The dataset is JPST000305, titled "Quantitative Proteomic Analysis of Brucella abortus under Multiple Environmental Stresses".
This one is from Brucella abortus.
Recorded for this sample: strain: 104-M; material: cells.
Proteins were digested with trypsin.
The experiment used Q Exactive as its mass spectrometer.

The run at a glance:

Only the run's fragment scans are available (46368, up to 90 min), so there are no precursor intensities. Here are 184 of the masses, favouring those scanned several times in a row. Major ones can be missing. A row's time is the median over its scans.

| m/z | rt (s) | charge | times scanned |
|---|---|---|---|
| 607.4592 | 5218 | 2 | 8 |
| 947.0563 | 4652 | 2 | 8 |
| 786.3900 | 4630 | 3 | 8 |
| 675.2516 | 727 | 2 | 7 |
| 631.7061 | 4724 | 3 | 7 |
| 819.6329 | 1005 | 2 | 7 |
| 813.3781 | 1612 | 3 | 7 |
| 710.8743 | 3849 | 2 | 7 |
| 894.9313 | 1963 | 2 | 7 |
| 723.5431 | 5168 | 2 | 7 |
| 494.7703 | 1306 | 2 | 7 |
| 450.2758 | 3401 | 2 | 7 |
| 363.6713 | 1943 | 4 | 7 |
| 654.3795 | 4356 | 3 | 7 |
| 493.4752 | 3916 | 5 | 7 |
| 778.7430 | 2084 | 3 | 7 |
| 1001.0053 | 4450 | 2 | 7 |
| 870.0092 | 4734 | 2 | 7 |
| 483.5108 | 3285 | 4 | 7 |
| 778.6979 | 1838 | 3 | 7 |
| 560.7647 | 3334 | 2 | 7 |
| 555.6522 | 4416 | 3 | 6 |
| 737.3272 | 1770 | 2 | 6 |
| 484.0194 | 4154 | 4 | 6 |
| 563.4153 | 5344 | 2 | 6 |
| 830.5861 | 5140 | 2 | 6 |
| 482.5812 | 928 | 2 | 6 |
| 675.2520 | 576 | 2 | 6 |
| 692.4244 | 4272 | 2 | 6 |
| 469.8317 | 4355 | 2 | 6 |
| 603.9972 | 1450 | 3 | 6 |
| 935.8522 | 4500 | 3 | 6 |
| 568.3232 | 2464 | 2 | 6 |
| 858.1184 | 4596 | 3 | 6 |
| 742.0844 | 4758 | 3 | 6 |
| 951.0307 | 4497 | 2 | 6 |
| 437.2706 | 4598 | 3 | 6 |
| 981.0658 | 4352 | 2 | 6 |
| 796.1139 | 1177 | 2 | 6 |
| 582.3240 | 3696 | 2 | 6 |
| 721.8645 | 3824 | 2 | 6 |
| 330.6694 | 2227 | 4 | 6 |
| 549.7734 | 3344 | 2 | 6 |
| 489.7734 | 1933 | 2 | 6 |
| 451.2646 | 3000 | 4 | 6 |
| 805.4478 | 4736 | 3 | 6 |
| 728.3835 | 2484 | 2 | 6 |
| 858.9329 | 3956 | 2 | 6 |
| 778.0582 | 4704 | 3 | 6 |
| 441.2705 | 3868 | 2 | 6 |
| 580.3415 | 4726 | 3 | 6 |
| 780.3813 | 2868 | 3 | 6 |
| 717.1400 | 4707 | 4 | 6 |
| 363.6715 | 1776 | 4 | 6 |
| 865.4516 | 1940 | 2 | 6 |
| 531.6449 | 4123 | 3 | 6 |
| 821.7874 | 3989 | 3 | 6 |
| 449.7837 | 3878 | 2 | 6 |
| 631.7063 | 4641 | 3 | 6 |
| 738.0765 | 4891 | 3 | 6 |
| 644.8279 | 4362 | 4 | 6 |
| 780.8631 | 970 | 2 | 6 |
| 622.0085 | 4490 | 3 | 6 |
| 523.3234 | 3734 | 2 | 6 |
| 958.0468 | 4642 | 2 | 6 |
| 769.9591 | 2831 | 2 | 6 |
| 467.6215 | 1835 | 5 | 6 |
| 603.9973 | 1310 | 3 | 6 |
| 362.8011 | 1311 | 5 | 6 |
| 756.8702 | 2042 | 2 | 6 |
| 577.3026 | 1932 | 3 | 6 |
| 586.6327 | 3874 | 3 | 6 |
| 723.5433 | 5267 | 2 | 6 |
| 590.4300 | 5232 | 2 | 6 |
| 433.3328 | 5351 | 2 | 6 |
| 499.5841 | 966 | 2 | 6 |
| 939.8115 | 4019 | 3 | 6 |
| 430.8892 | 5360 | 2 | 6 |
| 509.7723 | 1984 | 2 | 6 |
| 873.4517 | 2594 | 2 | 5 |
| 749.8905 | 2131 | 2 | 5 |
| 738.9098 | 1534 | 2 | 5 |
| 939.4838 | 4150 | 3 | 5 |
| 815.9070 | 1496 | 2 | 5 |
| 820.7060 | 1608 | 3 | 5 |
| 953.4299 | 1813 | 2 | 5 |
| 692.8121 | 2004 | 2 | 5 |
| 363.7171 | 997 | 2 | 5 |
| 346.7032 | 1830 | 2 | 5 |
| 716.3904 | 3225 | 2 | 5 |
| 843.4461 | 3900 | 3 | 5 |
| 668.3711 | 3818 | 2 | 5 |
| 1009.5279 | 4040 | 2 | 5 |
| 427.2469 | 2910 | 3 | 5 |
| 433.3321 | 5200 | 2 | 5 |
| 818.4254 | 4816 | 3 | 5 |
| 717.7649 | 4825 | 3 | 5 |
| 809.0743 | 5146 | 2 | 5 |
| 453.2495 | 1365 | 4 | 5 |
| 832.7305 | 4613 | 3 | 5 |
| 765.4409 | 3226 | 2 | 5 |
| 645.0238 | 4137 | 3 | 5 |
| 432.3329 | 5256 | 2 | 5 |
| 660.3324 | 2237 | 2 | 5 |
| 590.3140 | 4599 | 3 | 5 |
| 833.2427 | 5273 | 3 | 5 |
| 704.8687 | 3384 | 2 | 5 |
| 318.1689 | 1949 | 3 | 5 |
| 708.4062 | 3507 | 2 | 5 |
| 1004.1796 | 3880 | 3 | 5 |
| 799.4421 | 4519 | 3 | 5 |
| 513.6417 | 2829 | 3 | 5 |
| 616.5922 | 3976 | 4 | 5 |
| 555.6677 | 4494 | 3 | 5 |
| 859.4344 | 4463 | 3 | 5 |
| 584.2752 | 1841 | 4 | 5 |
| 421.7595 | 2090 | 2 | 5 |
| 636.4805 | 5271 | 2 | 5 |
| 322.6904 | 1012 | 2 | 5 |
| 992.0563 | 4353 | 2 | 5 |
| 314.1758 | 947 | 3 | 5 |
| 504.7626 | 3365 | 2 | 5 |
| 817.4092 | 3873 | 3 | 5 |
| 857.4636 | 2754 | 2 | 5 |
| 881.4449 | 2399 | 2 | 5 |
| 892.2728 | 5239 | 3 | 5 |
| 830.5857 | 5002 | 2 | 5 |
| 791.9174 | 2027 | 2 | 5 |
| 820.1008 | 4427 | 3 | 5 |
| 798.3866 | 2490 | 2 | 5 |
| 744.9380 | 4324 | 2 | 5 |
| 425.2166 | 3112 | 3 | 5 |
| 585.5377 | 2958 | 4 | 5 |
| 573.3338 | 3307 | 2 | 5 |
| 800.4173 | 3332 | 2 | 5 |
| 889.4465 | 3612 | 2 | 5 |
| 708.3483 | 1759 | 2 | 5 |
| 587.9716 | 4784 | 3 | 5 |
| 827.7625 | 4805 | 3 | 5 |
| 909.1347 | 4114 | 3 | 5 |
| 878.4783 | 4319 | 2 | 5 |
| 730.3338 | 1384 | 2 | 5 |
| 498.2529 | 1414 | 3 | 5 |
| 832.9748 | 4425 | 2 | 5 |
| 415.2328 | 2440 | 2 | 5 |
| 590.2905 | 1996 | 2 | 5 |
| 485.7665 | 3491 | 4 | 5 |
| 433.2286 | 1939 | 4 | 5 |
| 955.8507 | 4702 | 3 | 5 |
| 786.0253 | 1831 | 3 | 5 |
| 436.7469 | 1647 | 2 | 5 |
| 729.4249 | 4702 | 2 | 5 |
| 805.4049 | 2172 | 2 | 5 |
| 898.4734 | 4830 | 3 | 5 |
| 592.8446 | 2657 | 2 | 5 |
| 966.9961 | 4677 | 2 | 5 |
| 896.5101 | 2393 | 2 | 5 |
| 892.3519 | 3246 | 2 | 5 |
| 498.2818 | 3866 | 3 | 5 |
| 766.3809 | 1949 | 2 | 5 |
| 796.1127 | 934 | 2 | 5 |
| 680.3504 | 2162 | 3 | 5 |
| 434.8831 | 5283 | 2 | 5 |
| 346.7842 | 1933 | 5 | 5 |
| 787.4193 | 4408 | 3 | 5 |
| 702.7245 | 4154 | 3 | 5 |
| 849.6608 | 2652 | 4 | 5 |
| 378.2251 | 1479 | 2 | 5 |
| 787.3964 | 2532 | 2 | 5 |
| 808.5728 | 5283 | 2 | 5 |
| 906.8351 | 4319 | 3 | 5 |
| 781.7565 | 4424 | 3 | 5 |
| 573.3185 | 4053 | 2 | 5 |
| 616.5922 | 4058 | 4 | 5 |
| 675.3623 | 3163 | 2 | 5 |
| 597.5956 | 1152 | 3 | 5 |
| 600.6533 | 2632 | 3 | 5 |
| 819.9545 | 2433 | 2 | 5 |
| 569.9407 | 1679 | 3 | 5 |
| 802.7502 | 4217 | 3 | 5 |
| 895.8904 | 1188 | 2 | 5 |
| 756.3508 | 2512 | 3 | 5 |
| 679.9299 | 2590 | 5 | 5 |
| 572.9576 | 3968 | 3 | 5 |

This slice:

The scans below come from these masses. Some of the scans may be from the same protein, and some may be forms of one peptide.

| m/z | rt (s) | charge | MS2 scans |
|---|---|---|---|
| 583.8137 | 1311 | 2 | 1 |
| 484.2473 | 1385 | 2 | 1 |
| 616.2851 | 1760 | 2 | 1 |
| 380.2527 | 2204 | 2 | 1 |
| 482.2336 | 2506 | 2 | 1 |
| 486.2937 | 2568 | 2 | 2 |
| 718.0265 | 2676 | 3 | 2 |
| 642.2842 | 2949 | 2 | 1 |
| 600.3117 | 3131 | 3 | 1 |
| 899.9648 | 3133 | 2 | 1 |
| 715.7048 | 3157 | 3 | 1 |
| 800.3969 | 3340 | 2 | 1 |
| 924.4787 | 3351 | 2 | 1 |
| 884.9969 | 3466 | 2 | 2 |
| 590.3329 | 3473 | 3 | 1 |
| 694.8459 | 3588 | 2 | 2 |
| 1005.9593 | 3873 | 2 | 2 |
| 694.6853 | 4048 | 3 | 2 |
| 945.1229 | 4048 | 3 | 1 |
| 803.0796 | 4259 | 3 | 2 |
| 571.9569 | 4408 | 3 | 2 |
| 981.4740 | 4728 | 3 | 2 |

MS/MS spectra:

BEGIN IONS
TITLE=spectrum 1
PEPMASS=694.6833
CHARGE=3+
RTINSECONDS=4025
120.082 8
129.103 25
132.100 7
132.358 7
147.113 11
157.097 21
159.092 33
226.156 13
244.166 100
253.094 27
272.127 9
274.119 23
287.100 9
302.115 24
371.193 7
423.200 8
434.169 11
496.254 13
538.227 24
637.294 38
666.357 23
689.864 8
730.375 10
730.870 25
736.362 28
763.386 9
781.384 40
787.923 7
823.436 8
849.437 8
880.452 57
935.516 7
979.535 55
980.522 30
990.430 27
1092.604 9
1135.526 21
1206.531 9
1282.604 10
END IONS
Interpretation: VGVDWFGNDIVVDAVHDPK (prob. 0.99)
Matched peaks:
Imm-F: 120.082
a2: 129.103
y1: 147.113
b2: 157.097
Imm-W: 159.092
y2-H2O: 226.156
y2: 244.166
internal HD: 253.094
internal GVD: 272.127
internal DW-CO: 274.119
internal GND: 287.100
internal DW: 302.115
b4: 371.193
internal DAVH: 423.200
internal FGND: 434.169
y4: 496.254
y6: 666.357
y14++: 763.386
y7: 781.384
y8: 880.452
b9: 990.430
y10: 1092.604

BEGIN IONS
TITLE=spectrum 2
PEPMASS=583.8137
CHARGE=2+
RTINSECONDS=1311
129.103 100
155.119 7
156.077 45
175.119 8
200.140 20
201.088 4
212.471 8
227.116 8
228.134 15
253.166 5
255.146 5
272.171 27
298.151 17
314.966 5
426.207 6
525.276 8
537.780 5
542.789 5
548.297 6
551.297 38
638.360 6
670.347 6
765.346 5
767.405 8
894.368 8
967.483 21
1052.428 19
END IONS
Interpretation: AKAEELVQAAH (prob. 0.99)
Matched peaks:
y1: 156.077
b2: 200.140
y2: 227.116
b3-H2O: 253.166
y3: 298.151
y4: 426.207
y5: 525.276
y10++: 548.297
y6: 638.360
y7: 767.405
y9: 967.483

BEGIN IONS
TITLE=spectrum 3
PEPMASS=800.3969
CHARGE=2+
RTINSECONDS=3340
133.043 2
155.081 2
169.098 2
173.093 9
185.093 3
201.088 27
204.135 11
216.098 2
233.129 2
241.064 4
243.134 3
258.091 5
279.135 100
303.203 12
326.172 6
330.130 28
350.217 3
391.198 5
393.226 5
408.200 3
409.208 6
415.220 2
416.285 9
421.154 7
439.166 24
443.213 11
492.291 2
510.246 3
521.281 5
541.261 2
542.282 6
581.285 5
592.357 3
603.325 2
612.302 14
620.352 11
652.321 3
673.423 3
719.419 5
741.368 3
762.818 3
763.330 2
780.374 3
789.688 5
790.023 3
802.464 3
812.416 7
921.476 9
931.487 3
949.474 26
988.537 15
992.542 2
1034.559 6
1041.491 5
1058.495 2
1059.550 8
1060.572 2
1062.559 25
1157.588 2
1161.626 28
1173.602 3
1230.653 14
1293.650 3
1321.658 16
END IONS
Interpretation: AEELVQAAHIVC[Carbamidomethyl]PY (prob. 0.99)
Matched peaks:
Imm-C(cam): 133.043
a2: 173.093
b2: 201.088
internal EL: 243.134
internal C[Carbamidomethyl]P: 258.091
y2: 279.135
b3: 330.130
internal HIV: 350.217
internal AAHI: 393.226
internal QAAH: 408.200
a4: 415.220
y3-H2O: 421.154
y3: 439.166
b4: 443.213
internal HIVC[Carbamidomethyl]: 510.246
b5: 542.282
b8: 812.416
a9: 921.476
b9: 949.474
a10: 1034.559
y9-NH3: 1041.491
b10: 1062.559
y10: 1157.588
b11: 1161.626
b12: 1321.658

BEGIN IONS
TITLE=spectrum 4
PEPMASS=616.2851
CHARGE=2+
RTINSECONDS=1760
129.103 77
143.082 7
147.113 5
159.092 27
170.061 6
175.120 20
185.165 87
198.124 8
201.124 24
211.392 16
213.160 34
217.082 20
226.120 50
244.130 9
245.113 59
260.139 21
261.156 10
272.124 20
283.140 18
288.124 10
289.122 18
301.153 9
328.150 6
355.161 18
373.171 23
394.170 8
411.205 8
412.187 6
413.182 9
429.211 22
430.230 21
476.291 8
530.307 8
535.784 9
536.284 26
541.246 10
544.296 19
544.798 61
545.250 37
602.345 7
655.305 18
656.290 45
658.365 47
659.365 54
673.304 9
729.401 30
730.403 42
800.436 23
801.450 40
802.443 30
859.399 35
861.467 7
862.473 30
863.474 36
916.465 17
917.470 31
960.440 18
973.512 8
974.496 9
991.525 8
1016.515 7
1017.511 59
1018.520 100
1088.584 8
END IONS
Interpretation: GDVTWQN[Deamidated]GKPE (prob. 0.99)
Matched peaks:
Imm-W: 159.092
a3: 244.130
y2: 245.113
b3: 272.124
internal N[Deamidated]GK: 301.153
b4-H2O: 355.161
b4: 373.171
internal QN[Deamidated]GK: 429.211
y4: 430.230
b5-H2O: 541.246
y6-H2O: 655.305
y6-NH3: 656.290
y7: 859.399
y8: 960.440

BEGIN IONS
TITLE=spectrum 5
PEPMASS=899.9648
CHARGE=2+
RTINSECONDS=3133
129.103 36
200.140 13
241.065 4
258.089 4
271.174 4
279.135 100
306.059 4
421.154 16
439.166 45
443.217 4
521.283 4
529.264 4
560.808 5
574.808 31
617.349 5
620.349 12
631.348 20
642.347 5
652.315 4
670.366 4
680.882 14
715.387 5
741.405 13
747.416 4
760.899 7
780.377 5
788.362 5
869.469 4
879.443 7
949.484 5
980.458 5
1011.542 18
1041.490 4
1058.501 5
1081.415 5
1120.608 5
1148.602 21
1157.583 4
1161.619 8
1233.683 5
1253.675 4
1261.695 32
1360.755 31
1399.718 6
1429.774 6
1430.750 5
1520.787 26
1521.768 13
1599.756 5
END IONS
Compared with scan 3, the neutral mass is about 199.14 Da heavier. Recurring here: scan 3's y2, y3 and y10. Moved by the same mass: that scan's b3 to 529.264 (b5 here), b4 to 642.347 (b6 here), b5 to 741.405 (b7 here), b8 to 1011.542 (b10 here), b9 to 1148.602 (b11 here).
Interpretation: AKAEELVQAAHIVC[Carbamidomethyl]PY (prob. 0.99)
Matched peaks:
b2: 200.140
internal C[Carbamidomethyl]P: 258.089
b3: 271.174
y2: 279.135
y3-H2O: 421.154
y3: 439.166
internal AEEL: 443.217
b5: 529.264
b11++: 574.808
b12++: 631.348
b6: 642.347
b13++: 680.882
b7: 741.405
b14++: 760.899
y6: 788.362
b8: 869.469
b10: 1011.542
y9-NH3: 1041.490
y9: 1058.501
a11: 1120.608
b11: 1148.602
y10: 1157.583
b12: 1261.695
b13: 1360.755
y12: 1399.718
b14: 1520.787
y14: 1599.756

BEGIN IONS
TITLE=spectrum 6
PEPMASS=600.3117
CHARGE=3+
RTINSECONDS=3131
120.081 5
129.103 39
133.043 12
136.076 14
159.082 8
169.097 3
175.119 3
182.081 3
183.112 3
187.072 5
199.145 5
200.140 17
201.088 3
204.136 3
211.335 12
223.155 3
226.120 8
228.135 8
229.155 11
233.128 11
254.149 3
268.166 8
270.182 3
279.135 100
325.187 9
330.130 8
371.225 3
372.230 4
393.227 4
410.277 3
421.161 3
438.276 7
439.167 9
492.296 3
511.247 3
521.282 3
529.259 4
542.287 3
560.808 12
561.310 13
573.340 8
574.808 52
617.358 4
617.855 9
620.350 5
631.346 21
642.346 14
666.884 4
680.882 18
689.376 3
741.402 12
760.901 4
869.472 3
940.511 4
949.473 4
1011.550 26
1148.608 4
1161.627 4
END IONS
Same neutral mass as scan 5, at another charge and at about the same time. Shared peaks include scan 5's b10, b11, b11++, b12++, b13++, b14++, y2 and y3.
Interpretation: AKAEELVQAAHIVC[Carbamidomethyl]PY (prob. 0.99)
Matched peaks:
Imm-C(cam): 133.043
Imm-Y: 136.076
y1: 182.081
b2-NH3: 183.112
b2: 200.140
internal AE: 201.088
internal VQ: 228.135
b3-NH3: 254.149
y2: 279.135
internal AEE: 330.130
internal AAHI: 393.227
y3: 439.167
b5-H2O: 511.247
b5: 529.259
b11++: 574.808
b12++: 631.346
b6: 642.346
b13++: 680.882
b14++: 760.901
b8: 869.472
b9: 940.511
b10: 1011.550
b11: 1148.608

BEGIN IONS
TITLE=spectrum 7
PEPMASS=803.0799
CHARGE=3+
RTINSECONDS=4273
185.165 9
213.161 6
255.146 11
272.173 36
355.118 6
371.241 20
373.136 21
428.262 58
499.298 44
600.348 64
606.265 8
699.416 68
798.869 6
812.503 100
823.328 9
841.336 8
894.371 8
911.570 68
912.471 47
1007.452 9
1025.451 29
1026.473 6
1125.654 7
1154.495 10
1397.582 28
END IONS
Interpretation: no confident match
Part of the spectrum fits: FTGANDYAAIEGADVVIVTAGVPR (3+), giving y2 272.173, y3 371.241, y4 428.262, y5 499.298, y6 600.348, y7 699.416, y8 812.503, y9 911.570

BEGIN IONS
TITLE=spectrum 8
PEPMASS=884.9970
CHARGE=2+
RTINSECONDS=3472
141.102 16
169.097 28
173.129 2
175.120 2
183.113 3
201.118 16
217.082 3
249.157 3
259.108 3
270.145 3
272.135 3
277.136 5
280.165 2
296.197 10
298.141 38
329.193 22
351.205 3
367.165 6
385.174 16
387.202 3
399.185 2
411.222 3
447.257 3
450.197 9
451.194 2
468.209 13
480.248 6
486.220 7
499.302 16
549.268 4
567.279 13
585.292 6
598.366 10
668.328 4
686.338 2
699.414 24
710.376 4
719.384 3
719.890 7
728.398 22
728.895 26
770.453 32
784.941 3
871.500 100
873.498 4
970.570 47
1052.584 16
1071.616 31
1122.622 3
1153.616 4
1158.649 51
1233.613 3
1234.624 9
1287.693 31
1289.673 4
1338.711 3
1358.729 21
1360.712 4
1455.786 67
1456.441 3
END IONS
Interpretation: ISIPAESTVTATVGIGPR (prob. 0.99)
Matched peaks:
internal PA-CO: 141.102
internal PA: 169.097
a2: 173.129
y1: 175.120
b2-H2O: 183.113
internal ES: 217.082
b3-H2O: 296.197
internal PAE: 298.141
y3: 329.193
internal PAES: 385.174
internal IPAE: 411.222
internal PAEST: 486.220
y5: 499.302
internal PAESTV: 585.292
y6: 598.366
y7: 699.414
y15-H2O++: 719.384
y15-NH3++: 719.890
y15++: 728.398
y15++ M+1: 728.895
y8: 770.453
y16++: 784.941
y9: 871.500
y10: 970.570
y11: 1071.616
b12-H2O: 1153.616
y12: 1158.649
y13: 1287.693
y14: 1358.729
y15: 1455.786

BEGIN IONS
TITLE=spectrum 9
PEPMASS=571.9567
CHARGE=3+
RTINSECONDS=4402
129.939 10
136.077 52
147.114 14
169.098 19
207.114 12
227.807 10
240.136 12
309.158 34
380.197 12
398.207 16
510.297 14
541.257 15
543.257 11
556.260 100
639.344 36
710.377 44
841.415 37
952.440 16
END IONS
Interpretation: no peptide assigned

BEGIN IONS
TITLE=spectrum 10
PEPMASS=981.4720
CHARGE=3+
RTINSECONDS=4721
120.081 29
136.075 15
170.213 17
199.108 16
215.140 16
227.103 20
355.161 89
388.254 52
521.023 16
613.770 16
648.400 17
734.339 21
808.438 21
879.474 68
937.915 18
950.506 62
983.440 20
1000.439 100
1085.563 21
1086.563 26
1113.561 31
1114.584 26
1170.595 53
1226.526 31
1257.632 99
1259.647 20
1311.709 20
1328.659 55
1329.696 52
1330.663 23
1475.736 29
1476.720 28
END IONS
Interpretation: ELGGQGGEGTNPEQLFASGYAAC[Carbamidomethyl]FLGALK (prob. 0.90)
Matched peaks:
Imm-F: 120.081
Imm-Y: 136.075
internal PE-CO: 199.108
a2: 215.140
internal PE: 227.103
internal PEQ: 355.161
y4: 388.254
y6: 648.400
y7: 808.438
y8: 879.474
y9: 950.506
b11: 1000.439
y10: 1113.561
y11: 1170.595
b13: 1226.526
y12: 1257.632
y13: 1328.659
y14: 1475.736

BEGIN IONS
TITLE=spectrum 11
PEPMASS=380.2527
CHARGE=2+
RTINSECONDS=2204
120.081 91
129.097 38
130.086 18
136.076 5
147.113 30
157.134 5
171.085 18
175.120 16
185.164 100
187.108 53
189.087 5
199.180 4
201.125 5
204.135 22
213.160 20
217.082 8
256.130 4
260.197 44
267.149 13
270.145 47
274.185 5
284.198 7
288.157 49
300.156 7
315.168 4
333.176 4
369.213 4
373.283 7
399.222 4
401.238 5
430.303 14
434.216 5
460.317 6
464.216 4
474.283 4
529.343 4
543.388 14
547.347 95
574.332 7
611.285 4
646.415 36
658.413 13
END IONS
Interpretation: LVSSLIK (prob. 0.99)
Matched peaks:
y1-NH3: 130.086
y1: 147.113
a2: 185.164
internal VS: 187.108
internal SL: 201.125
b2: 213.160
y2: 260.197
internal SSL-H2O: 270.145
internal SSL: 288.157
b4-H2O: 369.213
y3: 373.283
internal SSLI: 401.238
y4: 460.317
y5: 547.347
y6: 646.415

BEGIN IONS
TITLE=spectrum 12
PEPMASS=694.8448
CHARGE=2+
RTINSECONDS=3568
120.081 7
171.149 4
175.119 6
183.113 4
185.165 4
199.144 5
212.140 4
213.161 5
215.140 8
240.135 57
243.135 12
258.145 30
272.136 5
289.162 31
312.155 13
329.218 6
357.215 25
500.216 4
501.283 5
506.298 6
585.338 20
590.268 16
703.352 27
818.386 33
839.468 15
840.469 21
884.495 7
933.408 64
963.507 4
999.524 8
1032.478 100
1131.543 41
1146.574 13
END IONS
Interpretation: GSIVVDDLWDNR (prob. 0.99)
Matched peaks:
internal VV-CO: 171.149
y1: 175.119
internal IV-CO: 185.165
internal VV: 199.144
internal IV: 213.161
b3-H2O: 240.135
b3: 258.145
y2-NH3: 272.136
y2: 289.162
a4: 329.218
b4: 357.215
y4: 590.268
y5: 703.352
y6: 818.386
y7: 933.408
y8: 1032.478
y9: 1131.543

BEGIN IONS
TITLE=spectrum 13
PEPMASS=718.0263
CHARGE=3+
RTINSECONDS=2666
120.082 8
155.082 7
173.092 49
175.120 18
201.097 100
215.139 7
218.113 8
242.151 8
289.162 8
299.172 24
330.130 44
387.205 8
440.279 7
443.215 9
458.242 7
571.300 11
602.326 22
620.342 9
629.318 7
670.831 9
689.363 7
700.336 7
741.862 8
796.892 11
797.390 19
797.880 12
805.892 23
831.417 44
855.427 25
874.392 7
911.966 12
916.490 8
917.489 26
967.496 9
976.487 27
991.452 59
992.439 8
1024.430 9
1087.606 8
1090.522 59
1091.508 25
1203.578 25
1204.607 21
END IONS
Against scan 3, the neutral mass is about 552.28 Da heavier. The peaks in common include scan 3's b3 and b4. Shifted by that mass: scan 3's y2 to 831.417 (y7 here), y3 to 991.452 (y8 here).
Interpretation: AEELVQAAHIVC[Carbamidomethyl]PYSHATR (prob. 0.99)
Matched peaks:
a2: 173.092
y1: 175.120
internal VQA: 299.172
b3: 330.130
b4: 443.215
y5: 571.300
y11++: 670.831
y13++: 741.862
y14-H2O++: 796.892
y14-NH3++: 797.390
y14++: 805.892
y7: 831.417
y15++: 855.427
y16++: 911.966
y17-H2O++: 967.496
y17++: 976.487
y8: 991.452
y9: 1090.522
y10: 1203.578

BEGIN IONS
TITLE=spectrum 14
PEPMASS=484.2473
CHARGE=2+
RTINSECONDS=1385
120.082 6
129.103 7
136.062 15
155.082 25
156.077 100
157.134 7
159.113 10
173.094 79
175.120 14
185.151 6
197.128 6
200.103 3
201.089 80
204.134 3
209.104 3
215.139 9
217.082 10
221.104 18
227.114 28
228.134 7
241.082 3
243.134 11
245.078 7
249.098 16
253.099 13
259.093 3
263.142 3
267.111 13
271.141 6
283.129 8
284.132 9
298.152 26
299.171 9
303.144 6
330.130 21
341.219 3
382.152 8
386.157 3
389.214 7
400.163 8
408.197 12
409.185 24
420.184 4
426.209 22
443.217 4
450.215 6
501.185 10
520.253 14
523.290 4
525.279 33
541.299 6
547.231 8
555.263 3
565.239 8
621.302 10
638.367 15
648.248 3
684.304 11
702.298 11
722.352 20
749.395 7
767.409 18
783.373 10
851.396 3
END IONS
Compared with scan 2, this peptide measures about 199.13 Da lighter. Shared peaks include that scan's y1, y2, y3, y4, y5, y6 and y7.
Interpretation: AEELVQAAH (prob. 0.99)
Matched peaks:
y1: 156.077
a2: 173.094
internal QA: 200.103
b2: 201.089
y2-H2O: 209.104
internal EL-CO: 215.139
y2: 227.114
internal VQ: 228.134
internal EE-H2O: 241.082
internal EL: 243.134
internal EE: 259.093
y5++: 263.142
internal QAA: 271.141
y3: 298.152
internal VQA: 299.171
b3: 330.130
internal LVQ: 341.219
y4-NH3: 409.185
y4: 426.209
b4: 443.217
y5: 525.279
y6: 638.367
y7-H2O: 749.395
y7: 767.409

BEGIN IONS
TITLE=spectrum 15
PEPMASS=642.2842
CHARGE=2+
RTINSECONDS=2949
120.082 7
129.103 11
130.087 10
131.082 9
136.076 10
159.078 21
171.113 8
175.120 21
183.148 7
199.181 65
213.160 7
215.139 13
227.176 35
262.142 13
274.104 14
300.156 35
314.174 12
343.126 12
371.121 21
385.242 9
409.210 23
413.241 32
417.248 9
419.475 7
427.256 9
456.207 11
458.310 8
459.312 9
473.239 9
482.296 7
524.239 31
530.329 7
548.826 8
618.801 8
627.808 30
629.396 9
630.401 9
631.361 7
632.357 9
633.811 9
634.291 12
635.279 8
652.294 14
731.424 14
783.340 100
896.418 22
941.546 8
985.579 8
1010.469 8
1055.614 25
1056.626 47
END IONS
Interpretation: TGDNIMQDFDK (prob. 0.99)
Matched peaks:
Imm-F: 120.082
y1-H2O: 129.103
y1-NH3: 130.087
a2: 131.082
b2: 159.078
y2: 262.142
b3: 274.104
b4-NH3: 371.121
y3: 409.210
y4: 524.239
y5-H2O: 634.291
y5-NH3: 635.279
y5: 652.294
y6: 783.340
y7: 896.418
y8: 1010.469

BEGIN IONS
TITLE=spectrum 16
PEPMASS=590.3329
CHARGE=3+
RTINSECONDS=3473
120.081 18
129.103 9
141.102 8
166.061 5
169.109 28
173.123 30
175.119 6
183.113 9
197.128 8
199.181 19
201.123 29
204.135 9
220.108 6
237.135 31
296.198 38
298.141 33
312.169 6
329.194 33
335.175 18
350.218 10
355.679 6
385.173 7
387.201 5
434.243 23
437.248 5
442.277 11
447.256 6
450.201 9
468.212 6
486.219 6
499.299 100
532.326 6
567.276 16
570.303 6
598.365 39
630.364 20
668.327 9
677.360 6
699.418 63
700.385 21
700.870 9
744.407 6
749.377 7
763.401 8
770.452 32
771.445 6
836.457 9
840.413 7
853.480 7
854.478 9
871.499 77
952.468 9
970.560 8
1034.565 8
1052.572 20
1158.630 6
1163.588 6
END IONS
Same neutral mass as scan 8, in a different charge state and at about the same time. Shared peaks include that scan's y1, y3, y5, y6, y7, y8, y9 and y10.
Interpretation: ISIPAESTVTATVGIGPR (prob. 0.99)
Matched peaks:
y1: 175.119
b2-H2O: 183.113
b2: 201.123
b3-H2O: 296.198
internal PAE: 298.141
y3-NH3: 312.169
y3: 329.194
internal PAES: 385.173
y4: 442.277
internal PAEST: 486.219
y5: 499.299
y6: 598.365
y7: 699.418
y8: 770.452
y9-H2O: 853.480
y9-NH3: 854.478
y9: 871.499
y10: 970.560
b11-H2O: 1052.572
Likely co-fragmented peptide: VHLSLTANPSHLEIVNPVVMGK (4+), giving y2 204.135, b2 237.135, y3 335.175, b3 350.218, y4 434.243, b4 437.248, y6 630.364, y7 744.407, b8 836.457

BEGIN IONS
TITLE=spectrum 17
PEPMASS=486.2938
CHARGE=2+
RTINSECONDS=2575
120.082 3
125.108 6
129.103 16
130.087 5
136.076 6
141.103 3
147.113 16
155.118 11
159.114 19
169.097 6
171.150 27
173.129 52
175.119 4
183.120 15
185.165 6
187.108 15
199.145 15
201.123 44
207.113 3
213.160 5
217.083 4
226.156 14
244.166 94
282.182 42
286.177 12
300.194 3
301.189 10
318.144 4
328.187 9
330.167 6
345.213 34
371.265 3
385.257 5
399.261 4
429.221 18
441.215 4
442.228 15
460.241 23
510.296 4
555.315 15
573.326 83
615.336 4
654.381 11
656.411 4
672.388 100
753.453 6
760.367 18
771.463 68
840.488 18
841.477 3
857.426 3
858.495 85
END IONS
Interpretation: LSVVLDTPK (prob. 0.99)
Matched peaks:
y1-H2O: 129.103
y1-NH3: 130.087
y1: 147.113
internal SV-CO: 159.114
internal SV-H2O: 169.097
internal VV-CO: 171.150
a2: 173.129
internal VL-CO: 185.165
internal SV: 187.108
internal VV: 199.145
b2: 201.123
internal VL: 213.160
internal DT: 217.083
y2-H2O: 226.156
y2: 244.166
b3-H2O: 282.182
internal SVV: 286.177
b3: 300.194
y3-NH3: 328.187
internal LDT: 330.167
y3: 345.213
a4: 371.265
b4: 399.261
y4-H2O: 442.228
y4: 460.241
y5-H2O: 555.315
y5: 573.326
y6-H2O: 654.381
y6: 672.388
y7-H2O: 753.453
y7: 771.463
y8-H2O: 840.488
y8-NH3: 841.477
y8: 858.495

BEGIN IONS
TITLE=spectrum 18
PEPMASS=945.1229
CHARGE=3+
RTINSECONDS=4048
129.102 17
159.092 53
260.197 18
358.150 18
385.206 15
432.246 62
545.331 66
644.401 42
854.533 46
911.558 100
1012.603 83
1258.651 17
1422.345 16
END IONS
Interpretation: GNWFENPSNASISC[Carbamidomethyl]EQTGPIVIGDIK (prob. 0.90)
Matched peaks:
y1-H2O: 129.102
Imm-W: 159.092
y2: 260.197
b3: 358.150
internal VIGD: 385.206
y4: 432.246
y5: 545.331
y6: 644.401
y8: 854.533
y9: 911.558
y10: 1012.603

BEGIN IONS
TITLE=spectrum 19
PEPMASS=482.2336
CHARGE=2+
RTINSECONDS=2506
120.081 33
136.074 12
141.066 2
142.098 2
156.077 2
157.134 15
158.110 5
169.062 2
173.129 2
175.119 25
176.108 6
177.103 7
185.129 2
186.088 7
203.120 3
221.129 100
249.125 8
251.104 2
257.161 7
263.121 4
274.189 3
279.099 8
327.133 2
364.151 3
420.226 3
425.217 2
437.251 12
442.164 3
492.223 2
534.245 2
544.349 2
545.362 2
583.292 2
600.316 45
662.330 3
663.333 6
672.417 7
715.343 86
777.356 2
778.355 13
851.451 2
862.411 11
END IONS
Interpretation: TFDYYVR (prob. 0.99)
Matched peaks:
Imm-F: 120.081
Imm-Y: 136.074
y1: 175.119
a2: 221.129
b2: 249.125
internal DY-CO: 251.104
y2-NH3: 257.161
y2: 274.189
internal DY: 279.099
internal YY: 327.133
b3: 364.151
y3-NH3: 420.226
y3: 437.251
internal DYY: 442.164
y4-NH3: 583.292
y4: 600.316
y5: 715.343
y6: 862.411

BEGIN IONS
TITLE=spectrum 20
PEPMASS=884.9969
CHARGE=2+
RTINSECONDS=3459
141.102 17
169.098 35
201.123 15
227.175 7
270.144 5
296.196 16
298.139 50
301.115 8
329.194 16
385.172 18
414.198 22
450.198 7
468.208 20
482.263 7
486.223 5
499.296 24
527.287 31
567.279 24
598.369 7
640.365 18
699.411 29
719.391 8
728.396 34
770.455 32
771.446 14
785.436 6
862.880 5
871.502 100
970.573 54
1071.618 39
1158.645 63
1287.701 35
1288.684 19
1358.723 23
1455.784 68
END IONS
The same precursor as scan 8 and at about the same time. Shared peaks include that scan's y9, y10, y11, y12, y13, y14, y15 and y15++.
Interpretation: ISIPAESTVTATVGIGPR (prob. 0.99)
Matched peaks:
internal PA-CO: 141.102
internal PA: 169.098
b2: 201.123
b3-H2O: 296.196
internal PAE: 298.139
y3: 329.194
internal PAES: 385.172
internal PAEST: 486.223
y5: 499.296
y6: 598.369
y7: 699.411
y15-H2O++: 719.391
y15++: 728.396
y8: 770.455
y9: 871.502
y10: 970.573
y11: 1071.618
y12: 1158.645
y13: 1287.701
y14: 1358.723
y15: 1455.784

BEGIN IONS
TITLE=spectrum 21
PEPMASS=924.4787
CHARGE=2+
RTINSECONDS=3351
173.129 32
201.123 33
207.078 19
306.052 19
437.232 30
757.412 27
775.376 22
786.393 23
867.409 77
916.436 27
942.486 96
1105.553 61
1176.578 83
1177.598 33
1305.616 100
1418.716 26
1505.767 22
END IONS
Interpretation: TVAASIEAYGQGFQLHR (prob. 0.99)
Matched peaks:
a2: 173.129
b2: 201.123
y6: 757.412
y8: 942.486
y9: 1105.553
y10: 1176.578
y11: 1305.616
y12: 1418.716
y13: 1505.767

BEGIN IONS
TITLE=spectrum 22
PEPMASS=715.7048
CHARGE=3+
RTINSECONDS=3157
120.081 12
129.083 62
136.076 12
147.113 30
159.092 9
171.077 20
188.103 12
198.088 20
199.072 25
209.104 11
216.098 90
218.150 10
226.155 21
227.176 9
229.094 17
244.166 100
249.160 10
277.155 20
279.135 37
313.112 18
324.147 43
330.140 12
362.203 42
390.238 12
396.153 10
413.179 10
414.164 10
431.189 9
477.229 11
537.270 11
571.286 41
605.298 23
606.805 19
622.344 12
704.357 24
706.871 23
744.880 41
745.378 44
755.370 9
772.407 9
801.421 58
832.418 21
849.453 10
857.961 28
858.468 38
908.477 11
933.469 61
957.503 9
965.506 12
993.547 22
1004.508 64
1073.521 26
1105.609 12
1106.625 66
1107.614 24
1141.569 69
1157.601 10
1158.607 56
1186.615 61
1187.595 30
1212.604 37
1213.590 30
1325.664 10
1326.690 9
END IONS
Interpretation: TNNTLLYLAHATQVQDGSAK (prob. 0.99)
Matched peaks:
Imm-Y: 136.076
y1: 147.113
a2: 188.103
b2-H2O: 198.088
b2-NH3: 199.072
internal AH: 209.104
b2: 216.098
y2: 218.150
internal LL: 227.176
internal NN: 229.094
internal LY-CO: 249.160
internal LY: 277.155
b3-NH3: 313.112
b3: 330.140
y4: 362.203
internal LLY: 390.238
b4-H2O: 413.179
b4-NH3: 414.164
b4: 431.189
y5: 477.229
y11++: 571.286
y6: 605.298
y12++: 606.805
y7: 704.357
y14++: 744.880
y14++ M+1: 745.378
y15++: 801.421
y8: 832.418
y16-NH3++: 849.453
y16++: 857.961
y16++ M+1: 858.468
y17++: 908.477
y9: 933.469
y18++: 965.506
y10: 1004.508
y11: 1141.569
y12: 1212.604
y13: 1325.664

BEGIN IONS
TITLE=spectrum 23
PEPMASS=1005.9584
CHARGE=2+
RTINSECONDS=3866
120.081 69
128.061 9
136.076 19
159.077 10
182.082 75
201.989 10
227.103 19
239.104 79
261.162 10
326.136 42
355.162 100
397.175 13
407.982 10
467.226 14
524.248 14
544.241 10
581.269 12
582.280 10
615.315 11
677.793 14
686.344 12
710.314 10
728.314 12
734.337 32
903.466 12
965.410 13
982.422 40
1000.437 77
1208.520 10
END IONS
Compared with scan 10, the neutral mass is about 931.49 Da lighter. Shared peaks include that scan's b11. Moved by the same mass: scan 10's y11 to 239.104 (y2 here), y12 to 326.136 (y3 here), y13 to 397.175 (y4 here), y14 to 544.241 (y5 here).
Interpretation: ELGGQGGEGTNPEQLFASGY (prob. 0.90)
Matched peaks:
Imm-F: 120.081
Imm-Y: 136.076
internal GT: 159.077
y1: 182.082
internal PE: 227.103
y2: 239.104
internal LF: 261.162
y3: 326.136
internal PEQ: 355.162
y4: 397.175
b5-H2O: 467.226
b6-H2O: 524.248
y5: 544.241
b7-H2O: 581.269
internal PEQLF: 615.315
b8-H2O: 710.314
b8: 728.314
b11-H2O: 982.422
b11: 1000.437
b13-H2O: 1208.520

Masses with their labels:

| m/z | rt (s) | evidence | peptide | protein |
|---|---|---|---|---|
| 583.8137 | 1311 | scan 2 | AKAEELVQAAH | ohr |
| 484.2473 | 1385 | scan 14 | AEELVQAAH | ohr |
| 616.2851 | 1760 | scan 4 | GDVTWQN[Deamidated]GKPE | CreA protein (Q57C95) |
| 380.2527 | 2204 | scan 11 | LVSSLIK | Oxidoreductase, Gfo/Idh/MocA family (Q579X7) |
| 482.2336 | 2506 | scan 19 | TFDYYVR | Hypothetical membrane protein (Q57EC5) |
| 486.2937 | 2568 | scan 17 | LSVVLDTPK | ohr |
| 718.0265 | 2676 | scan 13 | AEELVQAAHIVC[Carbamidomethyl]PYSHATR | ohr |
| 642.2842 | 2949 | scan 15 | TGDNIMQDFDK | Hypothetical membrane protein (Q57EC5) |
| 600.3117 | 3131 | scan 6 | AKAEELVQAAHIVC[Carbamidomethyl]PY | ohr |
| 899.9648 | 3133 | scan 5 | AKAEELVQAAHIVC[Carbamidomethyl]PY | ohr |
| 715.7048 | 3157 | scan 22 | TNNTLLYLAHATQVQDGSAK | CreA protein (Q57C95) |
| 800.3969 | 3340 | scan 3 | AEELVQAAHIVC[Carbamidomethyl]PY | ohr |
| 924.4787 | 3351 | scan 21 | TVAASIEAYGQGFQLHR | Hypothetical membrane protein (Q57EC5) |
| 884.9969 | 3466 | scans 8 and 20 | ISIPAESTVTATVGIGPR | ohr |
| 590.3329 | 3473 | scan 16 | ISIPAESTVTATVGIGPR | ohr |
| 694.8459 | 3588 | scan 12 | GSIVVDDLWDNR | Oxidoreductase, Gfo/Idh/MocA family (Q579X7) |
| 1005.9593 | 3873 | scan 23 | ELGGQGGEGTNPEQLFASGY | ohr |
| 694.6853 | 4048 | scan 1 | VGVDWFGNDIVVDAVHDPK | CreA protein (Q57C95) |
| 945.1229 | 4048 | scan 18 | GNWFENPSNASISC[Carbamidomethyl]EQTGPIVIGDIK | CreA protein (Q57C95) |
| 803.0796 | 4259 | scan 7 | unknown | - |
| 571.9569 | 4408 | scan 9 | unknown | - |
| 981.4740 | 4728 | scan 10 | ELGGQGGEGTNPEQLFASGYAAC[Carbamidomethyl]FLGALK | ohr |

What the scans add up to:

- Scans 1, 4, 18 and 22: 4 peptides of CreA protein (BruAb1_1409, Q57C95). These scans cover residues 31-49, 71-96, 125-144 and 155-165 of its 165 residues.
- Scans 2, 3, 5, 6, 8, 10, 13, 14, 16, 17, 20 and 23: 9 peptides of Ohr, organic hydroperoxide resistance protein (ohr, Q579A6). These scans cover residues 26-63, 71-88 and 110-130 of its 140 residues.
- Scans 11 and 12: 2 peptides of Oxidoreductase, Gfo/Idh/MocA family (BruAb2_0107, Q579X7). These scans cover residues 129-135 and 258-269 of its 378 residues.
- Scans 15, 19 and 21: 3 peptides of Hypothetical membrane protein (BruAb1_0634, Q57EC5). These scans cover residues 19-35, 234-240 and 540-550 of its 703 residues.